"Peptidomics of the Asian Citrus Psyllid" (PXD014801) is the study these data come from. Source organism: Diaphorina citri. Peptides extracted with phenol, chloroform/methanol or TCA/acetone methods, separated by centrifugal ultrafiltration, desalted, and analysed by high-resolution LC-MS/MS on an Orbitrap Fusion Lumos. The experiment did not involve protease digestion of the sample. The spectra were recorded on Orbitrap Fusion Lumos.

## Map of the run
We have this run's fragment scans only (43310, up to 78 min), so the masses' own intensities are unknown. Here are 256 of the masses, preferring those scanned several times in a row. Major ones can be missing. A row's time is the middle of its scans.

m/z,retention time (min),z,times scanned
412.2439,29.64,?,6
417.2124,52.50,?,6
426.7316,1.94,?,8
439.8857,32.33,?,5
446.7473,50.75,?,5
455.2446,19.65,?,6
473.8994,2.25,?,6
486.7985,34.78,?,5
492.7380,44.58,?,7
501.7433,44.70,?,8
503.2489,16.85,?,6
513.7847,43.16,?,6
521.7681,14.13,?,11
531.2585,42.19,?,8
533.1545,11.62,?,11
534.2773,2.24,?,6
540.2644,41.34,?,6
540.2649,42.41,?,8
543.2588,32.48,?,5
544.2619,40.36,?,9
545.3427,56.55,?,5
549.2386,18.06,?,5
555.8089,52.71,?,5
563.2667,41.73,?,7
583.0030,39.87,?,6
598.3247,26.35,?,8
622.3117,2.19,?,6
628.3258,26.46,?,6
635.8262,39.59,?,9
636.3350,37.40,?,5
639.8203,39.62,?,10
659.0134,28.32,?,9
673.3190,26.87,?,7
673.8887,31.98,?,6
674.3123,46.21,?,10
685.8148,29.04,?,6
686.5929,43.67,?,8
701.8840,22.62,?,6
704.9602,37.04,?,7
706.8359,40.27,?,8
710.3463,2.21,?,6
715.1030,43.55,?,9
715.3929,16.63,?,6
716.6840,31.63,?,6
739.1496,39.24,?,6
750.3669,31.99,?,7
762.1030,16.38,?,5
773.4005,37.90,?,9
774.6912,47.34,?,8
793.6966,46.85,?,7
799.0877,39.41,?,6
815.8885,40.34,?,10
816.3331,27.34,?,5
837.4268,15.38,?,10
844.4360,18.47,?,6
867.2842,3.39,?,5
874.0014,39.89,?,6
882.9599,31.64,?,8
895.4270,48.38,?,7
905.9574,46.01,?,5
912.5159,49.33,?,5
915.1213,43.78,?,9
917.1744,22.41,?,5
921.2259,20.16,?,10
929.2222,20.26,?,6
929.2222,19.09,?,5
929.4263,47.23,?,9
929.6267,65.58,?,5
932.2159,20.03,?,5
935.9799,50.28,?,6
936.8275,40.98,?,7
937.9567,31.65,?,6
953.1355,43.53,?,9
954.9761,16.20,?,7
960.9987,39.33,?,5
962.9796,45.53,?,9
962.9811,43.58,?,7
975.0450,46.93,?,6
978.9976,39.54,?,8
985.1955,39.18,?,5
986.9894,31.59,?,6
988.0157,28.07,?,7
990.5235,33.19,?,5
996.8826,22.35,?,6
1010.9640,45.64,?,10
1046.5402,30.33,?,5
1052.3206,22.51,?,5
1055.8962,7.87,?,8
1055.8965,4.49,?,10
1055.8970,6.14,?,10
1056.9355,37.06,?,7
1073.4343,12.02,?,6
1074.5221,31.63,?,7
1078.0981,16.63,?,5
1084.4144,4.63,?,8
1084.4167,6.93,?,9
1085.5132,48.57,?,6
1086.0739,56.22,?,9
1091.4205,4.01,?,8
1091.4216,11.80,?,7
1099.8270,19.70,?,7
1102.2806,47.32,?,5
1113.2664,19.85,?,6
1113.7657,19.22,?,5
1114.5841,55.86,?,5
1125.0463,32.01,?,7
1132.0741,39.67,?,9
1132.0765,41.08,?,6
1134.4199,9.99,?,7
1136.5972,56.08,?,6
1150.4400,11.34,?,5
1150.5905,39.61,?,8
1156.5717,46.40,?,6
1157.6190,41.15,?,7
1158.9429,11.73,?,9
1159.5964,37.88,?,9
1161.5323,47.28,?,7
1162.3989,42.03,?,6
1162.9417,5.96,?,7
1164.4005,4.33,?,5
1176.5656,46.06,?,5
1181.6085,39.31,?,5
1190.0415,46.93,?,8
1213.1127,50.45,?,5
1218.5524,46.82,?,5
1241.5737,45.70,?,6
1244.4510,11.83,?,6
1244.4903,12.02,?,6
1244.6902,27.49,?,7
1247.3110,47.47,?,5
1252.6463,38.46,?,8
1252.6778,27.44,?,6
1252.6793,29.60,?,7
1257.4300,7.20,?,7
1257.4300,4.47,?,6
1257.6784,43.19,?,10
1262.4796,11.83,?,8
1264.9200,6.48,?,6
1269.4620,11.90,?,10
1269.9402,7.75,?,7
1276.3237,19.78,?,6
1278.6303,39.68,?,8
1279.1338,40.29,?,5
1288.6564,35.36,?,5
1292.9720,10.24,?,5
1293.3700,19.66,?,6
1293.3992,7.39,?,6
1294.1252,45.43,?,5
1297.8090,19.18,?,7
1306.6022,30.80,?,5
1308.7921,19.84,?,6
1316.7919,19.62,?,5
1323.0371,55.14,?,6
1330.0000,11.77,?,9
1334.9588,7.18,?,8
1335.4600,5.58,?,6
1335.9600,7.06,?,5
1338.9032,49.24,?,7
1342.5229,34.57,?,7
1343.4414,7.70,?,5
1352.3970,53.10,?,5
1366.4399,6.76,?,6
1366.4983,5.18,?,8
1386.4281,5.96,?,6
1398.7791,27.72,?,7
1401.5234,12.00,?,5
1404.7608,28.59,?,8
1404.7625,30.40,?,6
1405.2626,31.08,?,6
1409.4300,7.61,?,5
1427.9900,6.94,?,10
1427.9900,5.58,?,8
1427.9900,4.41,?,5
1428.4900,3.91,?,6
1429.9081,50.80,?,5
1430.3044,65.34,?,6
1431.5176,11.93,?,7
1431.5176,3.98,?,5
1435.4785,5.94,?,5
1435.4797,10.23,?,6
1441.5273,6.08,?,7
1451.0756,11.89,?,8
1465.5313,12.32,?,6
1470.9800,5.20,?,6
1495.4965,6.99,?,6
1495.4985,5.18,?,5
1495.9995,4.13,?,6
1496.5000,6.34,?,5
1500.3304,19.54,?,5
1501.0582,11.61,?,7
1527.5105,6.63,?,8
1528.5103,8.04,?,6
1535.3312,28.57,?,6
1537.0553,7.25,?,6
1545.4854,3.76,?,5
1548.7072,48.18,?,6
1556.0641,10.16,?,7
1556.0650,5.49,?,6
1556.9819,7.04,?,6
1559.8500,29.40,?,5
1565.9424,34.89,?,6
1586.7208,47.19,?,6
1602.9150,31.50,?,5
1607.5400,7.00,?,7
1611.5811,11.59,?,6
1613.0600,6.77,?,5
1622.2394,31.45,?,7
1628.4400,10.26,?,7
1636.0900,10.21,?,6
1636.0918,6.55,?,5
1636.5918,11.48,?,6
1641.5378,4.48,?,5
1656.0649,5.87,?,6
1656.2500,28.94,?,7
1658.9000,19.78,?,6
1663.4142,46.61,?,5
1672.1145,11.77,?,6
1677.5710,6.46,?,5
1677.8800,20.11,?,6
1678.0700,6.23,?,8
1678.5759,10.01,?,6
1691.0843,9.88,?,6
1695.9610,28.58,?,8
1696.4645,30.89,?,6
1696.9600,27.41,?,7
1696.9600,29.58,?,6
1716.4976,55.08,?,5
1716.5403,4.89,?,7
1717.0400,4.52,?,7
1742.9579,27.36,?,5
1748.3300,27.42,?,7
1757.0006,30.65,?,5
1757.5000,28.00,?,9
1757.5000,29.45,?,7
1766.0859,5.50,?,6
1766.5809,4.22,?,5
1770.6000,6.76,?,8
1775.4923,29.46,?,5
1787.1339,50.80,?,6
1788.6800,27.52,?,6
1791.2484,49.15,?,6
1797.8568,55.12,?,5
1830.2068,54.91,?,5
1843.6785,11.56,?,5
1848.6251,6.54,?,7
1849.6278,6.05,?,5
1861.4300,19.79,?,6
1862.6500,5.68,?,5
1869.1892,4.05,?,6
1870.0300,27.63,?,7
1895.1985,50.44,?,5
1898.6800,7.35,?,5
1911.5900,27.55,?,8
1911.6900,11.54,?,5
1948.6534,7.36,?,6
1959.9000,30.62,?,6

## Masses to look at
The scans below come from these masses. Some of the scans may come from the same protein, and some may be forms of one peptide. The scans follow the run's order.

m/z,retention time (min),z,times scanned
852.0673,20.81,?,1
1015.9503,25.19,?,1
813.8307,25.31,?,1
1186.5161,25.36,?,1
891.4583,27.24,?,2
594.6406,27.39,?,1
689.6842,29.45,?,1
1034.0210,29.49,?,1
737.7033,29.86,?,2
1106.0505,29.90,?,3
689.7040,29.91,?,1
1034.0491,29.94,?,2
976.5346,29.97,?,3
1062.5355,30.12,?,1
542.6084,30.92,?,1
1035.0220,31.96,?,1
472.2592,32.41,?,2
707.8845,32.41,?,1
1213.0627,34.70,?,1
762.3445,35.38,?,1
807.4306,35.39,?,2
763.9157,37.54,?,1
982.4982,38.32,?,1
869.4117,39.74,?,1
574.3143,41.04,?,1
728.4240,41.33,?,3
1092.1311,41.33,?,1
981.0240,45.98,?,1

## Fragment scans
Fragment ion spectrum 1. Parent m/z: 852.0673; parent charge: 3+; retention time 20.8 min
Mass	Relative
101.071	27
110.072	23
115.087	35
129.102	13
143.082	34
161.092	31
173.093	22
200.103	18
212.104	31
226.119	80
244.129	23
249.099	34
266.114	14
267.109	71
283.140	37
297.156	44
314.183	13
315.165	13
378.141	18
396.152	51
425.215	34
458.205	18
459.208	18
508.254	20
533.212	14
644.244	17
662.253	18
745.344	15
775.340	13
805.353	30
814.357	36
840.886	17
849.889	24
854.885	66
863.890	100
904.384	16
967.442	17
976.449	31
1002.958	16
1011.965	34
Interpretation: EHEHELEEKEHAEVPQAQTAAAA, probability 0.99
Source protein: Uncharacterized protein LOC103511341 (LOC103511341, A0A1S3D4K2)
Marked peaks: 863.890 b14++; 226.119 int PQ; 267.109 b2; 854.885 b14-H2O++; 396.152 b3; 297.156 int PQA; 814.357 b13++; 249.099 b2-H2O; 143.082 y2-H2O; 1011.965 b17++; 425.215 int PQAQ; 976.449 b16++; 161.092 y2; 805.353 b13-H2O++; 101.071 immonium Q; 110.072 immonium H; 244.129 int TAA; 173.093 int TA; 378.141 b3-H2O; 662.253 b5; 200.103 int QA; 644.244 b5-H2O; 967.442 b16-H2O++; 1002.958 b17-H2O++; 904.384 b7; 533.212 b4; 315.165 int TAAA; 775.340 b6

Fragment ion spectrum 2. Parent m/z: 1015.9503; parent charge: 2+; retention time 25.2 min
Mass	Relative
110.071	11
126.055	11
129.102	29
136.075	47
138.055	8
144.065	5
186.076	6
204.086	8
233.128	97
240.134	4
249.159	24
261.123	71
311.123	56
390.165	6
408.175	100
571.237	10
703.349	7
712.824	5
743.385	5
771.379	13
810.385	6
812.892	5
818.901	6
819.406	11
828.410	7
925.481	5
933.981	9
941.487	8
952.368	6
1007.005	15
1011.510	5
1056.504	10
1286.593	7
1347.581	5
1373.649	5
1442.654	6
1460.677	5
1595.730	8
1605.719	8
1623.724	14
Interpretation: YIKDNHGIDTESSYPYE, probability 0.99
Source protein: Cathepsin L-like protein (A0A6G7S618)
Marked peaks: 408.175 y3; 233.128 int YP-CO; 261.123 int YP; 311.123 y2; 136.075 immonium Y; 249.159 a2; 1623.724 b14; 771.379 b6; 110.071 immonium H; 1056.504 b9; 571.237 y4; 1595.730 a14; 941.487 b8; 1605.719 b14-H2O; 828.410 b7; 1286.593 b11; 810.385 b7-H2O; 1442.654 b13-H2O; 390.165 y3-H2O; 743.385 a6; 1373.649 b12; 1460.677 b13

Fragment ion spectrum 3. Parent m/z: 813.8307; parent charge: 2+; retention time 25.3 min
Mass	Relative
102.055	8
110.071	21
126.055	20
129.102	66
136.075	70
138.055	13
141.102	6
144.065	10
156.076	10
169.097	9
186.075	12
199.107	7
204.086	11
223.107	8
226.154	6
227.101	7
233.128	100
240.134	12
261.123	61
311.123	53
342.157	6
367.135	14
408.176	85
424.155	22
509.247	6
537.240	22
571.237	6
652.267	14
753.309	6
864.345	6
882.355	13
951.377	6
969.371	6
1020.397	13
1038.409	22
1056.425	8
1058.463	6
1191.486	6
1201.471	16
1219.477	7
Compared with scan 2, the neutral mass is about 404.24 Da lighter. The peaks in common include scan 2's y2, y3 and y4. Shifted by that mass: scan 2's b6 to 367.135 (b3 here), b8 to 537.240 (b5 here), b9 to 652.267 (b6 here), b11 to 882.355 (b8 here), b13 to 1056.425 (b10 here).
Interpretation: DNHGIDTESSYPYE, probability 0.99
Source protein: Cathepsin L-like protein (A0A6G7S618)
Marked peaks: 233.128 int YP-CO; 408.176 y3; 136.075 immonium Y; 261.123 int YP; 311.123 y2; 424.155 b4; 1038.409 b10-H2O; 537.240 b5; 110.071 immonium H; 1201.471 b11-H2O; 652.267 b6; 367.135 b3; 882.355 b8; 1056.425 b10; 102.055 immonium E; 1219.477 b11; 951.377 b9-H2O; 864.345 b8-H2O; 1191.486 a11; 509.247 a5; 753.309 b7; 571.237 y4

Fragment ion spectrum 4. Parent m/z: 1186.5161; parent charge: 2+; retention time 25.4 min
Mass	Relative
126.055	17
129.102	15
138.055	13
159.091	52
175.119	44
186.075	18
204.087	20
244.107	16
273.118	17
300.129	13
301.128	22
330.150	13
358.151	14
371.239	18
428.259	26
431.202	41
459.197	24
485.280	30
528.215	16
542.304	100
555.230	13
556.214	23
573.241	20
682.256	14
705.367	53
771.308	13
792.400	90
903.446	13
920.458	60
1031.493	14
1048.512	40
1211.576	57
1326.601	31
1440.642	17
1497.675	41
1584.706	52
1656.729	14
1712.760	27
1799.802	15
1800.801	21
Interpretation: WSAGGGNNSSDYQQQSYGGGPVR, probability 0.70; or WSAGGNGNSSDYQQQSYGGGPVR, probability 0.15; or other, probability 0.15
Source protein: Heterogeneous nuclear ribonucleoprotein A1, A2/B1 homolog (LOC103519602, A0A1S3DJH8), if the peptide is right
Marked peaks for the leading candidate: 542.304 y6; 792.400 y8; 920.458 y9; 705.367 y7; 159.091 immonium W; 175.119 y1; 431.202 a5; 1048.512 y10; 485.280 y5; 428.259 y4; 459.197 b5; 371.239 y3; 273.118 int SAGG; 1031.493 y10-NH3

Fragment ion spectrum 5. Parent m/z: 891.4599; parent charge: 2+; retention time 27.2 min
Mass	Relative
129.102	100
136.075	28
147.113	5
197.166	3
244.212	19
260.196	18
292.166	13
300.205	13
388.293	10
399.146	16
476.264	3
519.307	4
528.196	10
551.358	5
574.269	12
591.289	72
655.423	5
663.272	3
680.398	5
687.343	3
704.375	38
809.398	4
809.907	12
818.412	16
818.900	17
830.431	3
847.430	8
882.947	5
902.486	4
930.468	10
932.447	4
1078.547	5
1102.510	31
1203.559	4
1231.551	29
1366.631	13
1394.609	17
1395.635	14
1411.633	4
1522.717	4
Interpretation: RGYVDIPEGDEYKLK, probability 0.99
Source protein: Cathepsin L-like protein (A0A6G7S618)
Marked peaks: 129.102 y1-H2O; 591.289 b5; 704.375 b6; 1102.510 b10; 1231.551 b11; 136.075 immonium Y; 260.196 y2; 1394.609 b12; 818.412 b14++; 1366.631 a12; 292.166 int YK; 809.907 b14-NH3++; 574.269 b5-NH3; 930.468 b8; 388.293 y3; 528.196 int PEGDE; 882.947 precursor-NH3++; 680.398 y5; 147.113 y1; 551.358 y4; 1078.547 y9; 1203.559 a11; 809.398 b14-H2O++; 1522.717 b13; 687.343 b6-NH3; 476.264 b4

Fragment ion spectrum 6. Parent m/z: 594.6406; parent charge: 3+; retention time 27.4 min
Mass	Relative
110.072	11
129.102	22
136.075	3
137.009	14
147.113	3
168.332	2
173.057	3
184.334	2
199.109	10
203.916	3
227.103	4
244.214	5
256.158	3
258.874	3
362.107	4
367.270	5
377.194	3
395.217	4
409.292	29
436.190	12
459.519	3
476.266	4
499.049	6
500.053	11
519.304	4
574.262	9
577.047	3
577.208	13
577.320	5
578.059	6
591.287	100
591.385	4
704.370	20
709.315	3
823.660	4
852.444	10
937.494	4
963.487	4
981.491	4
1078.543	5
Same neutral mass as scan 5, in a different charge state and at about the same time. Shared peaks include that scan's b4, b5, b6, y1 and y9.
Interpretation: RGYVDIPEGDEYKLK, probability 0.99
Source protein: Cathepsin L-like protein (A0A6G7S618)
Marked peaks: 591.287 b5; 129.102 y1-H2O; 704.370 b6; 199.109 int PE-CO; 852.444 y7; 574.262 b5-NH3; 1078.543 y9; 476.266 b4; 227.103 int PE; 963.487 y8-H2O; 981.491 y8; 173.057 int GD; 147.113 y1; 377.194 b3; 136.075 immonium Y

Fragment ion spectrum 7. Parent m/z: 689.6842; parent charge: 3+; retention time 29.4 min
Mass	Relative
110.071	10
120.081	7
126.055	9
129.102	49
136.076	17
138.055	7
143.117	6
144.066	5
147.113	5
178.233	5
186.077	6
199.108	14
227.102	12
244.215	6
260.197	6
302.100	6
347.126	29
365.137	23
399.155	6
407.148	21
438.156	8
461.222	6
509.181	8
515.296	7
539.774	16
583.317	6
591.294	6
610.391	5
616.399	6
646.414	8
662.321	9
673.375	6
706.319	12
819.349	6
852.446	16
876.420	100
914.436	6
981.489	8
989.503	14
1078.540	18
Compared with scan 5, this peptide measures about 285.13 Da heavier. The peaks in common include scan 5's y1, y2 and y9. Shifted by that mass: that scan's b5 to 876.420 (b8 here), b6 to 989.503 (b9 here).
Interpretation: AVDRGYVDIPEGDEYKLK, probability 0.90
Source protein: Cathepsin L-like protein (A0A6G7S618)
Marked peaks: 876.420 b8; 129.102 y1-H2O; 1078.540 y9; 136.076 immonium Y; 539.774 y9++; 852.446 y7; 989.503 b9; 199.108 int PE-CO; 227.102 int PE; 662.321 b6; 981.489 y8; 260.197 y2; 143.117 a2; 302.100 int EGD; 147.113 y1

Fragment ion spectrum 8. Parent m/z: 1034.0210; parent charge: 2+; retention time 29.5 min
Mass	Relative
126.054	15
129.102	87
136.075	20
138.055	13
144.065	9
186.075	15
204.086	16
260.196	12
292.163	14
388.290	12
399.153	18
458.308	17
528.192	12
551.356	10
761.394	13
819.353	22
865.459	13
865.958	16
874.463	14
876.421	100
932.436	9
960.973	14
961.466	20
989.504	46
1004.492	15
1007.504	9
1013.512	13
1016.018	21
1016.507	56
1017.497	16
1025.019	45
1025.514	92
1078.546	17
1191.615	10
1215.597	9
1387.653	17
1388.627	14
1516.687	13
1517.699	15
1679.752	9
The same neutral mass as scan 7, in a different charge state and at about the same time. Shared peaks include scan 7's b8, b9, y2 and y9.
Interpretation: AVDRGYVDIPEGDEYKLK, probability 0.99
Source protein: Cathepsin L-like protein (A0A6G7S618)
Marked peaks: 876.421 b8; 1025.514 precursor-NH3++; 129.102 y1-H2O; 989.504 b9; 1025.019 precursor-H2O++; 136.075 immonium Y; 399.153 int PEGD; 1387.653 b13; 1078.546 y9; 1517.699 b14 iso1; 292.163 int YK; 960.973 b17++; 1516.687 b14; 761.394 b7; 528.192 int PEGDE; 388.290 y3; 260.196 y2; 551.356 y4; 1191.615 y10; 1679.752 b15; 1215.597 b11

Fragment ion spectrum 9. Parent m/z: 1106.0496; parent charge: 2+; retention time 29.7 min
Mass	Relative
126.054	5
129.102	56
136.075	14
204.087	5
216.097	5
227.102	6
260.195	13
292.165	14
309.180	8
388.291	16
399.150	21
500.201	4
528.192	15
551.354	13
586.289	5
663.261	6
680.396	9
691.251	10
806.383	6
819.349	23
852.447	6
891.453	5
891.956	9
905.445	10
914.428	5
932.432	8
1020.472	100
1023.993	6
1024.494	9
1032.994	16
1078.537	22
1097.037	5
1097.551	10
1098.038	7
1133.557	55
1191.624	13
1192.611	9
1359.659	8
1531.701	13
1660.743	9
Against scan 7, the neutral mass is about 144.05 Da heavier. The peaks in common include scan 7's y2, y7 and y9. Shifted by that mass: that scan's b6 to 806.383 (b8 here), b8 to 1020.472 (b10 here), b9 to 1133.557 (b11 here).
Interpretation: SGAVDRGYVDIPEGDEYKLK, probability 0.99
Source protein: Cathepsin L-like protein (A0A6G7S618)
Marked peaks: 1020.472 b10; 129.102 y1-H2O; 1133.557 b11; 1078.537 y9; 399.150 int PEGD; 388.291 y3; 1032.994 b19++; 528.192 int PEGDE; 136.075 immonium Y; 292.165 int YK; 1191.624 y10; 1531.701 b15; 260.195 y2; 551.354 y4; 905.445 b9; 691.251 int PEGDEY; 680.396 y5; 1024.494 b19-H2O++ iso1; 1660.743 b16; 891.956 y15++ iso1; 1359.659 b13; 1023.993 b19-H2O++; 852.447 y7; 227.102 int PE; 806.383 b8; 586.289 b6; 891.453 y15++; 216.097 b3; 1097.037 precursor-H2O++

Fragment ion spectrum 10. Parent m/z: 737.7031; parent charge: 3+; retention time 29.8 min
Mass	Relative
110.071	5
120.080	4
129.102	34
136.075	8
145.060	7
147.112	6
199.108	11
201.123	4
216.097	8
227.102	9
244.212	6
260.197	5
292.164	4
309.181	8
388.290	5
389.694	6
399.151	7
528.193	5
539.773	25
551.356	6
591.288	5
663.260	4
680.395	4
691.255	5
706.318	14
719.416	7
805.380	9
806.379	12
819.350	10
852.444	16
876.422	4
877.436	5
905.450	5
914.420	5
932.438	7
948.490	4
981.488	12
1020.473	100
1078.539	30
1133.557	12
Same neutral mass as scan 9, in a different charge state and at about the same time. Recurring here: that scan's b10, b11, y2, y3, y4, y5, y7 and y9.
Interpretation: SGAVDRGYVDIPEGDEYKLK, probability 0.99
Source protein: Cathepsin L-like protein (A0A6G7S618)
Marked peaks: 1020.473 b10; 129.102 y1-H2O; 1078.539 y9; 539.773 y9++; 852.444 y7; 806.379 b8; 981.488 y8; 1133.557 b11; 199.108 int PE-CO; 227.102 int PE; 216.097 b3; 136.075 immonium Y; 399.151 int PEGD; 145.060 b2; 551.356 y4; 147.112 y1; 528.193 int PEGDE; 691.255 int PEGDEY; 388.290 y3; 260.197 y2; 905.450 b9; 680.395 y5; 292.164 int YK

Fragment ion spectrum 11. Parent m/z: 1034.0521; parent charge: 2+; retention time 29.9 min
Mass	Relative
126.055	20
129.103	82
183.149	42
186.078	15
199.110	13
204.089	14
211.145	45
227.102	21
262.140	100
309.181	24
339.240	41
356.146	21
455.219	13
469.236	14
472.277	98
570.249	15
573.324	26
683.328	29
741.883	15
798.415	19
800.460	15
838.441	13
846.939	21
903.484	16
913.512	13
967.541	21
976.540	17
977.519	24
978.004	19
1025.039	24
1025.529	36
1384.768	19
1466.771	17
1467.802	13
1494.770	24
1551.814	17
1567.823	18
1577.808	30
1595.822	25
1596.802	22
Interpretation: LPEEVDWRNKGAVTPIKD, probability 0.99
Source protein: Cathepsin L-like protein (A0A6G7S618)
Marked peaks: 262.140 y2; 472.277 y4; 211.145 b2; 183.149 a2; 339.240 int PIK; 1025.529 precursor-NH3++; 1577.808 b14-H2O; 683.328 b6; 573.324 y5; 1595.822 b14; 1025.039 precursor-H2O++; 1494.770 b13; 977.519 y17++; 227.102 int PE; 356.146 int PEE; 846.939 b15++; 967.541 b17++; 798.415 b14++; 1384.768 y12; 1567.823 a14; 1466.771 a13; 903.484 b16++; 800.460 y8; 741.883 y13-NH3++; 469.236 b4; 199.110 int TP; 838.441 b15-NH3++

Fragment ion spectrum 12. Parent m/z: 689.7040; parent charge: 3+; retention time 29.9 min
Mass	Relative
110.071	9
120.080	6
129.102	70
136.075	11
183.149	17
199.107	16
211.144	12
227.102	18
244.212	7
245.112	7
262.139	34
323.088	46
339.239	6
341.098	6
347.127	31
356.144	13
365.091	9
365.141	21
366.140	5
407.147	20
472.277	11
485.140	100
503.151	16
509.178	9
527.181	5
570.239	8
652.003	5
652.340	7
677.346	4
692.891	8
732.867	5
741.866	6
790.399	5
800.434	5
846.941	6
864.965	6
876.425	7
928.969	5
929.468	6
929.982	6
Same neutral mass as scan 11, at another charge and at about the same time. Recurring here: scan 11's b2, b15++, y2 and y4.
Interpretation: LPEEVDWRNKGAVTPIKD, probability 0.90
Source protein: Cathepsin L-like protein (A0A6G7S618)
Marked peaks: 262.139 y2; 183.149 a2; 211.144 b2; 472.277 y4; 692.891 y12++; 245.112 y2-NH3; 652.340 y17+++ iso1; 929.468 y16++ iso1; 846.941 b15++; 652.003 y17+++; 928.969 y16++

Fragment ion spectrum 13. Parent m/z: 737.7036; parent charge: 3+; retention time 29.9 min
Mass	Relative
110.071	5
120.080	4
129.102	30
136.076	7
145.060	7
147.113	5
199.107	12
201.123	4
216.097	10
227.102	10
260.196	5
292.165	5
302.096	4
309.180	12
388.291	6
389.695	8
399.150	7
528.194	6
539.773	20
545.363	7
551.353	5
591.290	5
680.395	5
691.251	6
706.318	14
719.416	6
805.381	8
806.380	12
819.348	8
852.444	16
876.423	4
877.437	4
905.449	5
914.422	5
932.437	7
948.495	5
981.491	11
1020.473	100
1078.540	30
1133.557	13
Same precursor as scan 10 and at about the same time. Recurring here: scan 10's y2, y3, y4, y5, y7, y8, y9 and y9++.
Interpretation: SGAVDRGYVDIPEGDEYKLK, probability 0.99
Source protein: Cathepsin L-like protein (A0A6G7S618)
Marked peaks: 1020.473 b10; 1078.540 y9; 129.102 y1-H2O; 539.773 y9++; 852.444 y7; 1133.557 b11; 199.107 int PE-CO; 806.380 b8; 981.491 y8; 227.102 int PE; 216.097 b3; 145.060 b2; 399.150 int PEGD; 136.076 immonium Y; 528.194 int PEGDE; 388.291 y3; 691.251 int PEGDEY; 551.353 y4; 680.395 y5; 260.196 y2; 292.165 int YK; 147.113 y1; 905.449 b9; 302.096 int EGD

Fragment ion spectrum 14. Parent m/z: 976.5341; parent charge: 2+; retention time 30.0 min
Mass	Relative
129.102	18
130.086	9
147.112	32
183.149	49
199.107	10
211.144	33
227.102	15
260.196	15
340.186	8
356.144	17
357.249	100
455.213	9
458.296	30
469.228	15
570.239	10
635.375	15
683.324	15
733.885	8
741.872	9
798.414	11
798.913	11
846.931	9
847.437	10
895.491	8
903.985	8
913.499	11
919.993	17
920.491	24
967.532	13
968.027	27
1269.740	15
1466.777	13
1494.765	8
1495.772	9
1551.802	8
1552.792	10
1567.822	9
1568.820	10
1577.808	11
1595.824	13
Relative to scan 11, this peptide measures about 115.04 Da lighter. Recurring here: scan 11's b2, b4, b6, b13, b14, b14++ and b15++. Shifted by that mass, divided by the ion's charge: scan 11's y4 to 357.249 (y3 here), y5 to 458.296 (y4 here), y12 to 1269.740 (y11 here), y17++ to 919.993 (y16++ here).
Interpretation: LPEEVDWRNKGAVTPIK, probability 0.99
Source protein: Cathepsin L-like protein (A0A6G7S618)
Marked peaks: 357.249 y3; 183.149 a2; 211.144 b2; 147.112 y1; 458.296 y4; 968.027 precursor-NH3++; 920.491 y16++ iso1; 129.102 y1-H2O; 919.993 y16++; 356.144 int PEE; 683.324 b6; 635.375 y11++; 469.228 b4; 1269.740 y11; 227.102 int PE; 260.196 y2; 1595.824 b14; 1466.777 a13; 967.532 precursor-H2O++; 1577.808 b14-H2O; 798.913 b14++ iso1; 798.414 b14++; 570.239 int PEEVD; 199.107 int TP; 847.437 b15++ iso1; 1568.820 a14 iso1; 1567.822 a14; 130.086 y1-NH3; 846.931 b15++; 455.213 int PEEV; 1495.772 b13 iso1; 1494.765 b13; 340.186 b3

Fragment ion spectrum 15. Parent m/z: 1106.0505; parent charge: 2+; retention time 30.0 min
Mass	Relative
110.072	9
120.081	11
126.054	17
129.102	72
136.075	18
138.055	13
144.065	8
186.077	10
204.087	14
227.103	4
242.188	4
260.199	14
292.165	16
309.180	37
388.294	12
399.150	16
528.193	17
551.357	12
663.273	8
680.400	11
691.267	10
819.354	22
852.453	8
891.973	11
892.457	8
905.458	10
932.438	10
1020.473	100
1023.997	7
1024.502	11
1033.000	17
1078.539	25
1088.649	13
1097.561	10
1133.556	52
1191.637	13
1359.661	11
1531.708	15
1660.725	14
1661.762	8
The same neutral mass as scan 10, in a different charge state and at about the same time. Recurring here: scan 10's b10, b11, y2, y3, y4, y5, y7 and y9.
Interpretation: SGAVDRGYVDIPEGDEYKLK, probability 0.90
Source protein: Cathepsin L-like protein (A0A6G7S618)
Marked peaks: 1020.473 b10; 129.102 y1-H2O; 1133.556 b11; 1078.539 y9; 136.075 immonium Y; 528.193 int PEGDE; 1033.000 b19++; 399.150 int PEGD; 292.165 int YK; 1531.708 b15; 1660.725 b16; 260.199 y2; 1191.637 y10; 388.294 y3; 551.357 y4; 1024.502 b19-NH3++; 1359.661 b13; 680.400 y5; 905.458 b9; 852.453 y7; 1023.997 b19-H2O++; 242.188 y2-H2O; 227.103 int PE

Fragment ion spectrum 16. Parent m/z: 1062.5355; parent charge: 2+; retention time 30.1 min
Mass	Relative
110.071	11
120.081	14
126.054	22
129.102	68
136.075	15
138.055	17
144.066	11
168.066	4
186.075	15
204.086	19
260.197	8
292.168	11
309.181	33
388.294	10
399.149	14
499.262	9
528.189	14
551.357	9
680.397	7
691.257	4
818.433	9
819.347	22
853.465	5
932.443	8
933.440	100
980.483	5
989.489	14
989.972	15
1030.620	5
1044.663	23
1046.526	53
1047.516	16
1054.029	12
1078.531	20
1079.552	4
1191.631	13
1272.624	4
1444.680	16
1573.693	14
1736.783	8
Against scan 7, the neutral mass is about 57.03 Da heavier. Shared peaks include that scan's y2 and y9. Shifted by that mass: that scan's b8 to 933.440 (b9 here), b9 to 1046.526 (b10 here).
Interpretation: GAVDRGYVDIPEGDEYKLK, probability 0.99
Source protein: Cathepsin L-like protein (A0A6G7S618)
Marked peaks: 933.440 b9; 129.102 y1-H2O; 1046.526 b10; 1078.531 y9; 1444.680 b14; 136.075 immonium Y; 989.489 b18++; 399.149 int PEGD; 1573.693 b15; 1191.631 y10; 1054.029 precursor-NH3++; 292.168 int YK; 388.294 y3; 499.262 b5; 551.357 y4; 260.197 y2; 1736.783 b16; 680.397 y5; 980.483 b18-H2O++; 691.257 int PEGDEY; 1272.624 b12

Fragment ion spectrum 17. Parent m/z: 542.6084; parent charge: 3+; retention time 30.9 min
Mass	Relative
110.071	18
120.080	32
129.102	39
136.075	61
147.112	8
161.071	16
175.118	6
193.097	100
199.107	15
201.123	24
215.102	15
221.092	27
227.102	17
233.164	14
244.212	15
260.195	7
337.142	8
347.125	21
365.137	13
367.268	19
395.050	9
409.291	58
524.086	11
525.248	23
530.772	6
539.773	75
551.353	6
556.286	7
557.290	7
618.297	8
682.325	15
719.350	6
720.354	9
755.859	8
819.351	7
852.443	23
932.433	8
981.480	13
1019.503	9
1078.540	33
Relative to scan 6, this peptide measures about 156.10 Da lighter. Shared peaks include that scan's y1, y7, y8 and y9. Moved by the same mass: that scan's b3 to 221.092 (b2 here).
Interpretation: GYVDIPEGDEYKLK, probability 0.99
Source protein: Cathepsin L-like protein (A0A6G7S618)
Marked peaks: 193.097 a2; 539.773 y9++; 136.075 immonium Y; 129.102 y1-H2O; 1078.540 y9; 221.092 b2; 852.443 y7; 227.102 int PE; 215.102 int VD; 199.107 int PE-CO; 981.480 y8; 147.112 y1; 260.195 y2; 551.353 y4; 530.772 y9-H2O++

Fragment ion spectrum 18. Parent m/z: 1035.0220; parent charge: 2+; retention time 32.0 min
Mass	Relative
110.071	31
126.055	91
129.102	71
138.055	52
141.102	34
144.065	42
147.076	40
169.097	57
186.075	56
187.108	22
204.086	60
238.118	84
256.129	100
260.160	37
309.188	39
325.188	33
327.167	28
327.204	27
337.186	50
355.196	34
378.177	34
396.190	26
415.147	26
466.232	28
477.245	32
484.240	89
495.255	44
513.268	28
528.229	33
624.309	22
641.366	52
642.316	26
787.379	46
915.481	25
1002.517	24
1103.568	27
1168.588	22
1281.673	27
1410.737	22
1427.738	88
Interpretation: SAPASVEPVQTSKPSDDLLQ, probability 0.99
Source protein: Phosphatidylinositol-binding clathrin assembly protein LAP (LOC103516095, A0A1S3DCN5)
Marked peaks: 256.129 b3; 484.240 int PASVE; 1427.738 y13; 238.118 b3-H2O; 641.366 int PVQTSK; 787.379 y7; 495.255 b6-H2O; 147.076 y1; 260.160 y2; 355.196 int PASV; 325.188 int PVQ; 528.229 int PSDDL; 513.268 b6; 327.167 b4; 1103.568 y10; 642.316 b7; 396.190 b5-H2O; 415.147 int PSDD; 915.481 y8; 1002.517 y9; 1410.737 y13-NH3; 624.309 b7-H2O

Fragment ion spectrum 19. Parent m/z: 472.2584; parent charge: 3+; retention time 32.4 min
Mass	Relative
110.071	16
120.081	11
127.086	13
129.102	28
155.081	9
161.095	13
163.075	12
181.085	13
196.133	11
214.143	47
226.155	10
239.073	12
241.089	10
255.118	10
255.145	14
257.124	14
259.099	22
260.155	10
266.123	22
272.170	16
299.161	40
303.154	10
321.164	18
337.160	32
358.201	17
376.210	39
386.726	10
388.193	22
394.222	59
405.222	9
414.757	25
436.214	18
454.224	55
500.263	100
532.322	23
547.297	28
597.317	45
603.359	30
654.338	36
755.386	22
Interpretation: GAHAPLLTGPPMPR, probability 0.99
Source protein: Uncharacterized protein LOC103513784 (LOC103513784, A0A1S3DAC5)
Marked peaks: 500.263 y4; 597.317 y5; 299.161 y5++; 654.338 y6; 337.160 b4; 547.297 b6; 266.123 b3; 755.386 y7; 110.071 immonium H; 272.170 y2; 255.145 y2-NH3

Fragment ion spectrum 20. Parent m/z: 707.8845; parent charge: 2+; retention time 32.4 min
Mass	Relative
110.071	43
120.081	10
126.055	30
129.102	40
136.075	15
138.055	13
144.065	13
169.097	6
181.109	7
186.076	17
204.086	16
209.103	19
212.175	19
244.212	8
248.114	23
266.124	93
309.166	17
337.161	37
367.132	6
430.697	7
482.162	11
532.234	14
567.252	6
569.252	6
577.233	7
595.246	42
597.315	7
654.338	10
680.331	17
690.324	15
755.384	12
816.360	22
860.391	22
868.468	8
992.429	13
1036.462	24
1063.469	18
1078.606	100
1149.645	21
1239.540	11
Same neutral mass as scan 19, at another charge and at about the same time. Shared peaks include that scan's b3, b4, y5, y6 and y7.
Interpretation: GAHAPLLTGPPMPR, probability 0.90
Source protein: Uncharacterized protein LOC103513784 (LOC103513784, A0A1S3DAC5)
Marked peaks: 1078.606 y10; 266.124 b3; 110.071 immonium H; 337.161 b4; 248.114 b3-H2O; 1149.645 y11; 209.103 int AH; 309.166 a4; 755.384 y7; 654.338 y6; 868.468 y8; 181.109 int AH-CO; 597.315 y5; 169.097 int AP

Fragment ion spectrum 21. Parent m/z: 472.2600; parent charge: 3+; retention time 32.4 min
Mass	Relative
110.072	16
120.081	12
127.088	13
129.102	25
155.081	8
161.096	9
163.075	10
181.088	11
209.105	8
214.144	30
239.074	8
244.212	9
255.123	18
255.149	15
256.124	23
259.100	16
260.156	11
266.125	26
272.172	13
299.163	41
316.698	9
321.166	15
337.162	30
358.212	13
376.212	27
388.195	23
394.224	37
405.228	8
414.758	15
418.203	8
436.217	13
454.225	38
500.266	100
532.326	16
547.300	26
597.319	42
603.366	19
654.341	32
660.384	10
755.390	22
The same neutral mass as scan 20, in a different charge state and at about the same time. Recurring here: scan 20's b3, b4, y5, y6 and y7.
Interpretation: GAHAPLLTGPPMPR, probability 0.99
Source protein: Uncharacterized protein LOC103513784 (LOC103513784, A0A1S3DAC5)
Marked peaks: 500.266 y4; 597.319 y5; 299.163 y5++; 654.341 y6; 337.162 b4; 547.300 b6; 266.125 b3; 755.390 y7; 110.072 immonium H; 255.149 y2-NH3; 127.088 int GP-CO; 272.172 y2; 660.384 b7; 155.081 int GP; 209.105 int AH

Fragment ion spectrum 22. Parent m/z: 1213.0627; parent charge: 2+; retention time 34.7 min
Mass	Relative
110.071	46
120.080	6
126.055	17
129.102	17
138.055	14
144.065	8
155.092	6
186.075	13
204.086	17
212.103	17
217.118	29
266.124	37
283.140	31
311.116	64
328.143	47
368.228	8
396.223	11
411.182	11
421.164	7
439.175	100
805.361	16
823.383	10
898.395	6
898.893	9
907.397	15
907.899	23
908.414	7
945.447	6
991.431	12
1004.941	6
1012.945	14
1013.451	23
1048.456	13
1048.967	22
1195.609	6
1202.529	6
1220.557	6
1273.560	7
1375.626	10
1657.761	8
Interpretation: [Acetyl]-MHQPSSLPYHYGASTNPNALPT, probability 0.90
Source protein: Protein transport protein Sec24A isoform X1 (LOC103505489, A0A1S4E6Q8)
Marked peaks: 439.175 b3; 311.116 b2; 110.071 immonium H; 266.124 int HQ; 283.140 int PNA; 217.118 y2; 907.899 b16++ iso1; 1013.451 b18++ iso1; 1048.967 b19++ iso1; 212.103 int NP; 805.361 b7-H2O; 907.397 b16++; 1012.945 b18++; 1048.456 b19++; 411.182 a3; 396.223 int PNAL; 823.383 b7; 898.893 b16-NH3++; 421.164 b3-H2O; 898.395 b16-H2O++; 1202.529 b10-H2O; 1220.557 b10; 945.447 y18++

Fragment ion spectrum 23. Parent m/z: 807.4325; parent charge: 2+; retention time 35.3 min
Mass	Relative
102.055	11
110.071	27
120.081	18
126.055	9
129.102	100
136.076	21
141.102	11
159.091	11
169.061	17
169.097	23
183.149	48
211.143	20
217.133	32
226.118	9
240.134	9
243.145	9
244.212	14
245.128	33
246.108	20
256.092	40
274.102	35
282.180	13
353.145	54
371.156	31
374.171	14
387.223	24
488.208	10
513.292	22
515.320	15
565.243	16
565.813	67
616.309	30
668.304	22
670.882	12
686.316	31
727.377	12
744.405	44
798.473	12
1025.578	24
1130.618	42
Interpretation: [Acetyl]-SGSPLPFENKKPALS, probability 0.90
Source protein: LOW QUALITY PROTEIN: cold shock domain-containing protein CG9705-like (LOC103507303, A0A1S3CZ12)
Marked peaks: 565.813 y10++; 353.145 b4-H2O; 744.405 int PFENKK; 1130.618 y10; 256.092 b3-H2O; 274.102 b3; 371.156 b4; 616.309 int PFENK; 387.223 y4; 246.108 a3; 120.081 immonium F; 169.061 b2-H2O; 515.320 y5; 374.171 int PFE; 282.180 int PAL; 670.882 y12++; 102.055 a1

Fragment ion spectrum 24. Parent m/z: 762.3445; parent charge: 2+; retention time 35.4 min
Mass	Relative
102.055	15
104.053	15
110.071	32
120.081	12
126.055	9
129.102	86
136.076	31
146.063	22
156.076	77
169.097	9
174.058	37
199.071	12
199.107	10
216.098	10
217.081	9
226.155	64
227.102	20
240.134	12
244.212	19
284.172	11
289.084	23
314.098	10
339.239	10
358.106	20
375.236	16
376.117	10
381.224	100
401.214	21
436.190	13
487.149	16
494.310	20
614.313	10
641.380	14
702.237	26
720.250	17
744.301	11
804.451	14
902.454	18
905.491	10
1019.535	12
Interpretation: [Acetyl]-MDSENTYFLPKH, probability 0.99
Source protein: Amino acid transporter AVT1J (LOC103512626, A0A3Q0J569)
Marked peaks: 381.224 y3; 156.076 y1; 226.155 int PK; 174.058 b1; 110.071 immonium H; 136.076 immonium Y; 702.237 b6-H2O; 289.084 b2; 146.063 a1; 494.310 y4; 358.106 b3-H2O; 720.250 b6; 487.149 b4-H2O; 102.055 immonium E; 104.053 immonium M; 641.380 y5; 804.451 y6; 120.081 immonium F; 199.071 int SE-H2O; 1019.535 y8; 284.172 y2; 376.117 b3; 905.491 y7; 339.239 int LPK; 216.098 int NT; 217.081 int SE

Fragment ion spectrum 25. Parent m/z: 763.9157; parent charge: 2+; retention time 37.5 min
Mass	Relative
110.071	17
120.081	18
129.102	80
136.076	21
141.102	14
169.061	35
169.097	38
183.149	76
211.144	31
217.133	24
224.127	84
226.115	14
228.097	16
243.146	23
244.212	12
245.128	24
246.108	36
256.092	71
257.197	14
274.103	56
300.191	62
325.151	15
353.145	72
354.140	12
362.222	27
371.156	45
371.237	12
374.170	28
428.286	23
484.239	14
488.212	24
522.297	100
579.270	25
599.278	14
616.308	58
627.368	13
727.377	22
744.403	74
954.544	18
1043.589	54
Compared with scan 23, this peptide measures about 87.03 Da lighter. Shared peaks include scan 23's b3 and b4. Moved by the same mass, divided by the ion's charge: scan 23's y4 to 300.191 (y3 here), y5 to 428.286 (y4 here), y10 to 1043.589 (y9 here), y10++ to 522.297 (y9++ here), y12++ to 627.368 (y11++ here).
Interpretation: [Acetyl]-SGSPLPFENKKPAL, probability 0.90
Source protein: LOW QUALITY PROTEIN: cold shock domain-containing protein CG9705-like (LOC103507303, A0A1S3CZ12)
Marked peaks: 522.297 y9++; 183.149 int PL-CO; 744.403 int PFENKK; 353.145 b4-H2O; 256.092 b3-H2O; 300.191 y3; 616.308 int PFENK; 274.103 b3; 1043.589 y9; 371.156 b4; 169.097 int PA; 246.108 a3; 169.061 b2-H2O; 211.144 int PL; 374.170 int PFE; 217.133 int PF-CO; 245.128 int PF; 488.212 int PFEN; 428.286 y4; 243.146 int NK; 120.081 immonium F; 141.102 int PA-CO; 257.197 int KK; 484.239 b5; 627.368 y11++; 371.237 int NKK

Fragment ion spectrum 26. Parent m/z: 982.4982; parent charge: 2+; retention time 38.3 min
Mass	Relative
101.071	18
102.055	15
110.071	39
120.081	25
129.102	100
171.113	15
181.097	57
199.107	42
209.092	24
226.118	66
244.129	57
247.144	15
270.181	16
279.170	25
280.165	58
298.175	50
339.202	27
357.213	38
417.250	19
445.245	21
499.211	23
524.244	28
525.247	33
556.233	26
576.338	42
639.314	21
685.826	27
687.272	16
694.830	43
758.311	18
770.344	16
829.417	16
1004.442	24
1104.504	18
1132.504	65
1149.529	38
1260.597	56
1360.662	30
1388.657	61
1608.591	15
Interpretation: [Acetyl]-AEQNERSFQKQPTVFL, probability 0.90
Source protein: Small ribosomal subunit protein uS17 (LOC103508035, A0A1S4EAV4)
Marked peaks: 1132.504 b9; 1388.657 b11; 280.165 int PTV-H2O; 1260.597 b10; 298.175 int PTV; 694.830 b11++; 576.338 y5; 1360.662 a11; 685.826 b11-H2O++; 120.081 immonium F; 279.170 y2; 1004.442 b8; 445.245 int PTVF; 1104.504 a9; 101.071 immonium Q; 770.344 b6; 102.055 immonium E

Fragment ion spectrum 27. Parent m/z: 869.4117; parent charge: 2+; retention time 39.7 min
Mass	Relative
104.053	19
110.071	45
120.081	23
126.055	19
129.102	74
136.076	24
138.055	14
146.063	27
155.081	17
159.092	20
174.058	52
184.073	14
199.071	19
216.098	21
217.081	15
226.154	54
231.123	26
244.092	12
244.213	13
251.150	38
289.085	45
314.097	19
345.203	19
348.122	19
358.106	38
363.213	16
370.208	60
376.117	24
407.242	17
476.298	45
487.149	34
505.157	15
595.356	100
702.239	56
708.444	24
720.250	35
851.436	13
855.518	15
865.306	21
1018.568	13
Against scan 24, this peptide measures about 214.13 Da heavier. Recurring here: scan 24's b1, b2, b3 and b6. Moved by the same mass: that scan's y1 to 370.208 (y3 here), y3 to 595.356 (y5 here), y4 to 708.444 (y6 here), y6 to 1018.568 (y8 here).
Interpretation: [Acetyl]-MDSENTYFLPKHLT, probability 0.99
Source protein: Amino acid transporter AVT1J (LOC103512626, A0A3Q0J569)
Marked peaks: 595.356 y5; 370.208 y3; 702.239 b6-H2O; 226.154 int PK; 174.058 b1; 110.071 immonium H; 289.085 b2; 476.298 int LPKH; 251.150 int HL; 358.106 b3-H2O; 720.250 b6; 487.149 b4-H2O; 146.063 a1; 376.117 b3; 136.076 immonium Y; 708.444 y6; 120.081 immonium F; 865.306 b7-H2O; 216.098 int NT; 104.053 immonium M; 348.122 a3; 199.071 int SE-H2O; 363.213 int PKH; 217.081 int SE; 505.157 b4; 1018.568 y8; 244.092 int EN

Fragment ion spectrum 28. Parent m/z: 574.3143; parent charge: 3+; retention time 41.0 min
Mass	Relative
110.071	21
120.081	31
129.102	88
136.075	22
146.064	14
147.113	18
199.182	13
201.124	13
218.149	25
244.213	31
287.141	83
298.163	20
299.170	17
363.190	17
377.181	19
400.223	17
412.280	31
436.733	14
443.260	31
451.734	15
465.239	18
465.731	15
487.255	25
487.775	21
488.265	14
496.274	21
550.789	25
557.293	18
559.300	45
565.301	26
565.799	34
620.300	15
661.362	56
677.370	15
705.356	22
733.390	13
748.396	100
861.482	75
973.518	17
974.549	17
Interpretation: KSITEATELSGRLTQS, probability 0.90
Source protein: Lachesin (LOC103518077, A0A3Q0JGF6)
Marked peaks: 748.396 y7; 861.482 y8; 661.362 y6; 559.300 b5; 487.255 b9++; 973.518 b9

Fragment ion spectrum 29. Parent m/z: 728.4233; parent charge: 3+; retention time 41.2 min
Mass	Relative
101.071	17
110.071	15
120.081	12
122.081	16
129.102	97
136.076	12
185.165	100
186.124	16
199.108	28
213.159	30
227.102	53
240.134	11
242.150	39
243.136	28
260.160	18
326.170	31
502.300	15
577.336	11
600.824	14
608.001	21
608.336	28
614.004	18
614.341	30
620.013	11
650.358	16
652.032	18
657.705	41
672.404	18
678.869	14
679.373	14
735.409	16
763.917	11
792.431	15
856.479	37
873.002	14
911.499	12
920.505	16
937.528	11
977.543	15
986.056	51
Interpretation: VLPEVVKRSFQEVGLGGKQL, probability 0.90
Source protein: Uncharacterized protein LOC103507066 isoform X1 (LOC103507066, A0A1S3CXA8)
Marked peaks: 185.165 a2; 986.056 y18++; 657.705 y18+++; 242.150 y2-H2O; 326.170 int PEV; 213.159 b2; 243.136 y2-NH3; 260.160 y2; 672.404 y7; 101.071 immonium Q; 502.300 y5; 977.543 y18-NH3++; 873.002 y16++; 120.081 immonium F; 937.528 y17++

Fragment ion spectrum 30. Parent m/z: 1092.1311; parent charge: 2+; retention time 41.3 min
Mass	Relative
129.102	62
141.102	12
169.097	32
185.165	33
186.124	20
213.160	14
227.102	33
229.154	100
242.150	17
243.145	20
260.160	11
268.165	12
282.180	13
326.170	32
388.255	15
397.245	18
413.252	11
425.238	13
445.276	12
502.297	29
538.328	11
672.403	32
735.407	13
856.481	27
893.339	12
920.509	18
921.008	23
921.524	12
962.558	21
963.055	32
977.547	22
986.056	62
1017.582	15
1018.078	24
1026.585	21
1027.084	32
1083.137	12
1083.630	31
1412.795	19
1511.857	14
The same neutral mass as scan 29, at another charge and at about the same time. Recurring here: that scan's b2, y2, y5, y7 and y18++.
Interpretation: VLPEVVKRSFQEVGLGGKQL, probability 0.90
Source protein: Uncharacterized protein LOC103507066 isoform X1 (LOC103507066, A0A1S3CXA8)
Marked peaks: 986.056 y18++; 185.165 a2; 227.102 int PE; 672.403 y7; 1027.084 b19++ iso1; 963.055 b18++ iso1; 326.170 int PEV; 502.297 y5; 1018.078 b19-NH3++; 977.547 y18-NH3++; 962.558 b18++; 1026.585 b19++; 186.124 int GK; 243.145 int GGK; 1412.795 b12; 242.150 y2-H2O; 1017.582 b19-H2O++; 388.255 y3; 1511.857 b13; 213.160 b2; 425.238 int PEVV; 445.276 y4; 260.160 y2; 538.328 b5

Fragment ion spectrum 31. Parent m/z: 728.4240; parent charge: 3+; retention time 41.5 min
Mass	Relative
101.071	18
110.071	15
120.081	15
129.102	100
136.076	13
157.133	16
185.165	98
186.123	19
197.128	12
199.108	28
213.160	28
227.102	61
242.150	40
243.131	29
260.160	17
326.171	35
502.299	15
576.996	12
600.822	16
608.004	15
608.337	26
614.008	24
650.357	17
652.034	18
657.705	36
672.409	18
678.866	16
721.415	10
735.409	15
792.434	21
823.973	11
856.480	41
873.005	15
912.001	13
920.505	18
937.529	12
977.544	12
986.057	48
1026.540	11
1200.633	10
The same precursor as scan 29 and at about the same time. Shared peaks include scan 29's b2, y2, y5, y7, y16++, y17++, y18++ and y18+++.
Interpretation: VLPEVVKRSFQEVGLGGKQL, probability 0.90
Source protein: Uncharacterized protein LOC103507066 isoform X1 (LOC103507066, A0A1S3CXA8)
Marked peaks: 185.165 a2; 986.057 y18++; 242.150 y2-H2O; 657.705 y18+++; 326.171 int PEV; 243.131 y2-NH3; 213.160 b2; 101.071 immonium Q; 672.409 y7; 260.160 y2; 873.005 y16++; 502.299 y5; 120.081 immonium F; 937.529 y17++; 977.544 y18-NH3++

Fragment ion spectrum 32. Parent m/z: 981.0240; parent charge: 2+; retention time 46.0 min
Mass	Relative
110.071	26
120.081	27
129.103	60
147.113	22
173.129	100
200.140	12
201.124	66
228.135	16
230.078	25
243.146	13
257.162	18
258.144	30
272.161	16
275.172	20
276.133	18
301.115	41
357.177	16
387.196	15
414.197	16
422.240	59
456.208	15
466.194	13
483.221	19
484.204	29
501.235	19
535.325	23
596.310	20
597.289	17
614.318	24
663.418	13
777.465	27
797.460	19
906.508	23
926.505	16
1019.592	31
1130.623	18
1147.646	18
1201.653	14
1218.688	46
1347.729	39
Interpretation: SIADNLEAQLENKIFQK, probability 0.99
Source protein: Pseudouridylate synthase 1 homolog (LOC103509769, A0A3Q0IU94)
Marked peaks: 173.129 a2; 201.124 b2; 129.103 y1-H2O; 422.240 y3; 1218.688 y10; 301.115 int ADN; 1347.729 y11; 1019.592 y8; 258.144 y2-NH3; 484.204 b5-NH3; 777.465 y6; 120.081 immonium F; 230.078 int DN; 614.318 b6; 535.325 y4; 906.508 y7; 147.113 y1; 275.172 y2; 596.310 b6-H2O; 501.235 b5; 483.221 b5-H2O; 1147.646 y9; 1130.623 y9-NH3; 276.133 int FQ; 257.162 y2-H2O; 597.289 b6-NH3; 357.177 int NLE; 414.197 int IADN; 228.135 int NL; 272.161 b3; 1201.653 y10-NH3; 663.418 y5; 243.146 int NK; 200.140 int NL-CO

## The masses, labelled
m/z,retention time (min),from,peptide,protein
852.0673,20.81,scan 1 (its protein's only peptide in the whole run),EHEHELEEKEHAEVPQAQTAAAA,Uncharacterized protein LOC103511341 (A0A1S3D4K2) (rests on one peptide)
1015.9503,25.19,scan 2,YIKDNHGIDTESSYPYE,Cathepsin L-like protein (A0A6G7S618)
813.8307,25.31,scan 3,DNHGIDTESSYPYE,Cathepsin L-like protein (A0A6G7S618)
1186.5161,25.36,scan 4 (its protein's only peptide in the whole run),WSAGGGNNSSDYQQQSYGGGPVR (uncertain),"Heterogeneous nuclear ribonucleoprotein A1, A2/B1 homolog (A0A1S3DJH8), if the peptide is right (rests on one peptide)"
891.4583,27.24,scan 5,RGYVDIPEGDEYKLK,Cathepsin L-like protein (A0A6G7S618)
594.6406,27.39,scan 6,RGYVDIPEGDEYKLK,Cathepsin L-like protein (A0A6G7S618)
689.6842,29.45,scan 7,AVDRGYVDIPEGDEYKLK,Cathepsin L-like protein (A0A6G7S618)
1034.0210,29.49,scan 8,AVDRGYVDIPEGDEYKLK,Cathepsin L-like protein (A0A6G7S618)
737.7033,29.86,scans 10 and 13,SGAVDRGYVDIPEGDEYKLK,Cathepsin L-like protein (A0A6G7S618)
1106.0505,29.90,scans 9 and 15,SGAVDRGYVDIPEGDEYKLK,Cathepsin L-like protein (A0A6G7S618)
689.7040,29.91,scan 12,LPEEVDWRNKGAVTPIKD,Cathepsin L-like protein (A0A6G7S618)
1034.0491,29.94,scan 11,LPEEVDWRNKGAVTPIKD,Cathepsin L-like protein (A0A6G7S618)
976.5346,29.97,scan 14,LPEEVDWRNKGAVTPIK,Cathepsin L-like protein (A0A6G7S618)
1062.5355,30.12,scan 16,GAVDRGYVDIPEGDEYKLK,Cathepsin L-like protein (A0A6G7S618)
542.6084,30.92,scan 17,GYVDIPEGDEYKLK,Cathepsin L-like protein (A0A6G7S618)
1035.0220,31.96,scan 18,SAPASVEPVQTSKPSDDLLQ,Phosphatidylinositol-binding clathrin assembly protein LAP (A0A1S3DCN5)
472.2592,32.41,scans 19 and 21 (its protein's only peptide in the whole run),GAHAPLLTGPPMPR,Uncharacterized protein LOC103513784 (A0A1S3DAC5) (rests on one peptide)
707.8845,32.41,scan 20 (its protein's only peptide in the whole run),GAHAPLLTGPPMPR,Uncharacterized protein LOC103513784 (A0A1S3DAC5) (rests on one peptide)
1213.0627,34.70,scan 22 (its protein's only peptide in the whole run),[Acetyl]-MHQPSSLPYHYGASTNPNALPT,Protein transport protein Sec24A isoform X1 (A0A1S4E6Q8) (rests on one peptide)
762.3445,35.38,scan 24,[Acetyl]-MDSENTYFLPKH,Amino acid transporter AVT1J (A0A3Q0J569)
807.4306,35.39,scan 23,[Acetyl]-SGSPLPFENKKPALS,LOW QUALITY PROTEIN: cold shock domain-containing protein CG9705-like (A0A1S3CZ12)
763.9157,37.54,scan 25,[Acetyl]-SGSPLPFENKKPAL,LOW QUALITY PROTEIN: cold shock domain-containing protein CG9705-like (A0A1S3CZ12)
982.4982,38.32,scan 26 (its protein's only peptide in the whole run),[Acetyl]-AEQNERSFQKQPTVFL,Small ribosomal subunit protein uS17 (A0A1S4EAV4) (rests on one peptide)
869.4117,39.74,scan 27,[Acetyl]-MDSENTYFLPKHLT,Amino acid transporter AVT1J (A0A3Q0J569)
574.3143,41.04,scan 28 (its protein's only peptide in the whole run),KSITEATELSGRLTQS,Lachesin (A0A3Q0JGF6) (rests on one peptide)
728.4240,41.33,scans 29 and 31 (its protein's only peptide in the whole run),VLPEVVKRSFQEVGLGGKQL,Uncharacterized protein LOC103507066 isoform X1 (A0A1S3CXA8) (rests on one peptide)
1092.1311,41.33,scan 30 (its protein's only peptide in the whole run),VLPEVVKRSFQEVGLGGKQL,Uncharacterized protein LOC103507066 isoform X1 (A0A1S3CXA8) (rests on one peptide)
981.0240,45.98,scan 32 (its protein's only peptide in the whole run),SIADNLEAQLENKIFQK,Pseudouridylate synthase 1 homolog (A0A3Q0IU94) (rests on one peptide)

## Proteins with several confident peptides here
- Scans 2, 3, 5, 6, 7, 8, 9, 10, 11, 12, 13, 14, 15, 16 and 17: 9 peptides of Cathepsin L-like protein (A0A6G7S618). These scans cover residues 119-136, 194-210 and 223-242 of its 336 residues.
- Scans 23 and 25: 2 peptides of LOW QUALITY PROTEIN: cold shock domain-containing protein CG9705-like (LOC103507303, A0A1S3CZ12). These scans cover residues 2-16 of its 149 residues.
- Scans 24 and 27: 2 peptides of Amino acid transporter AVT1J (LOC103512626, A0A3Q0J569). These scans cover residues 1-14 of its 463 residues.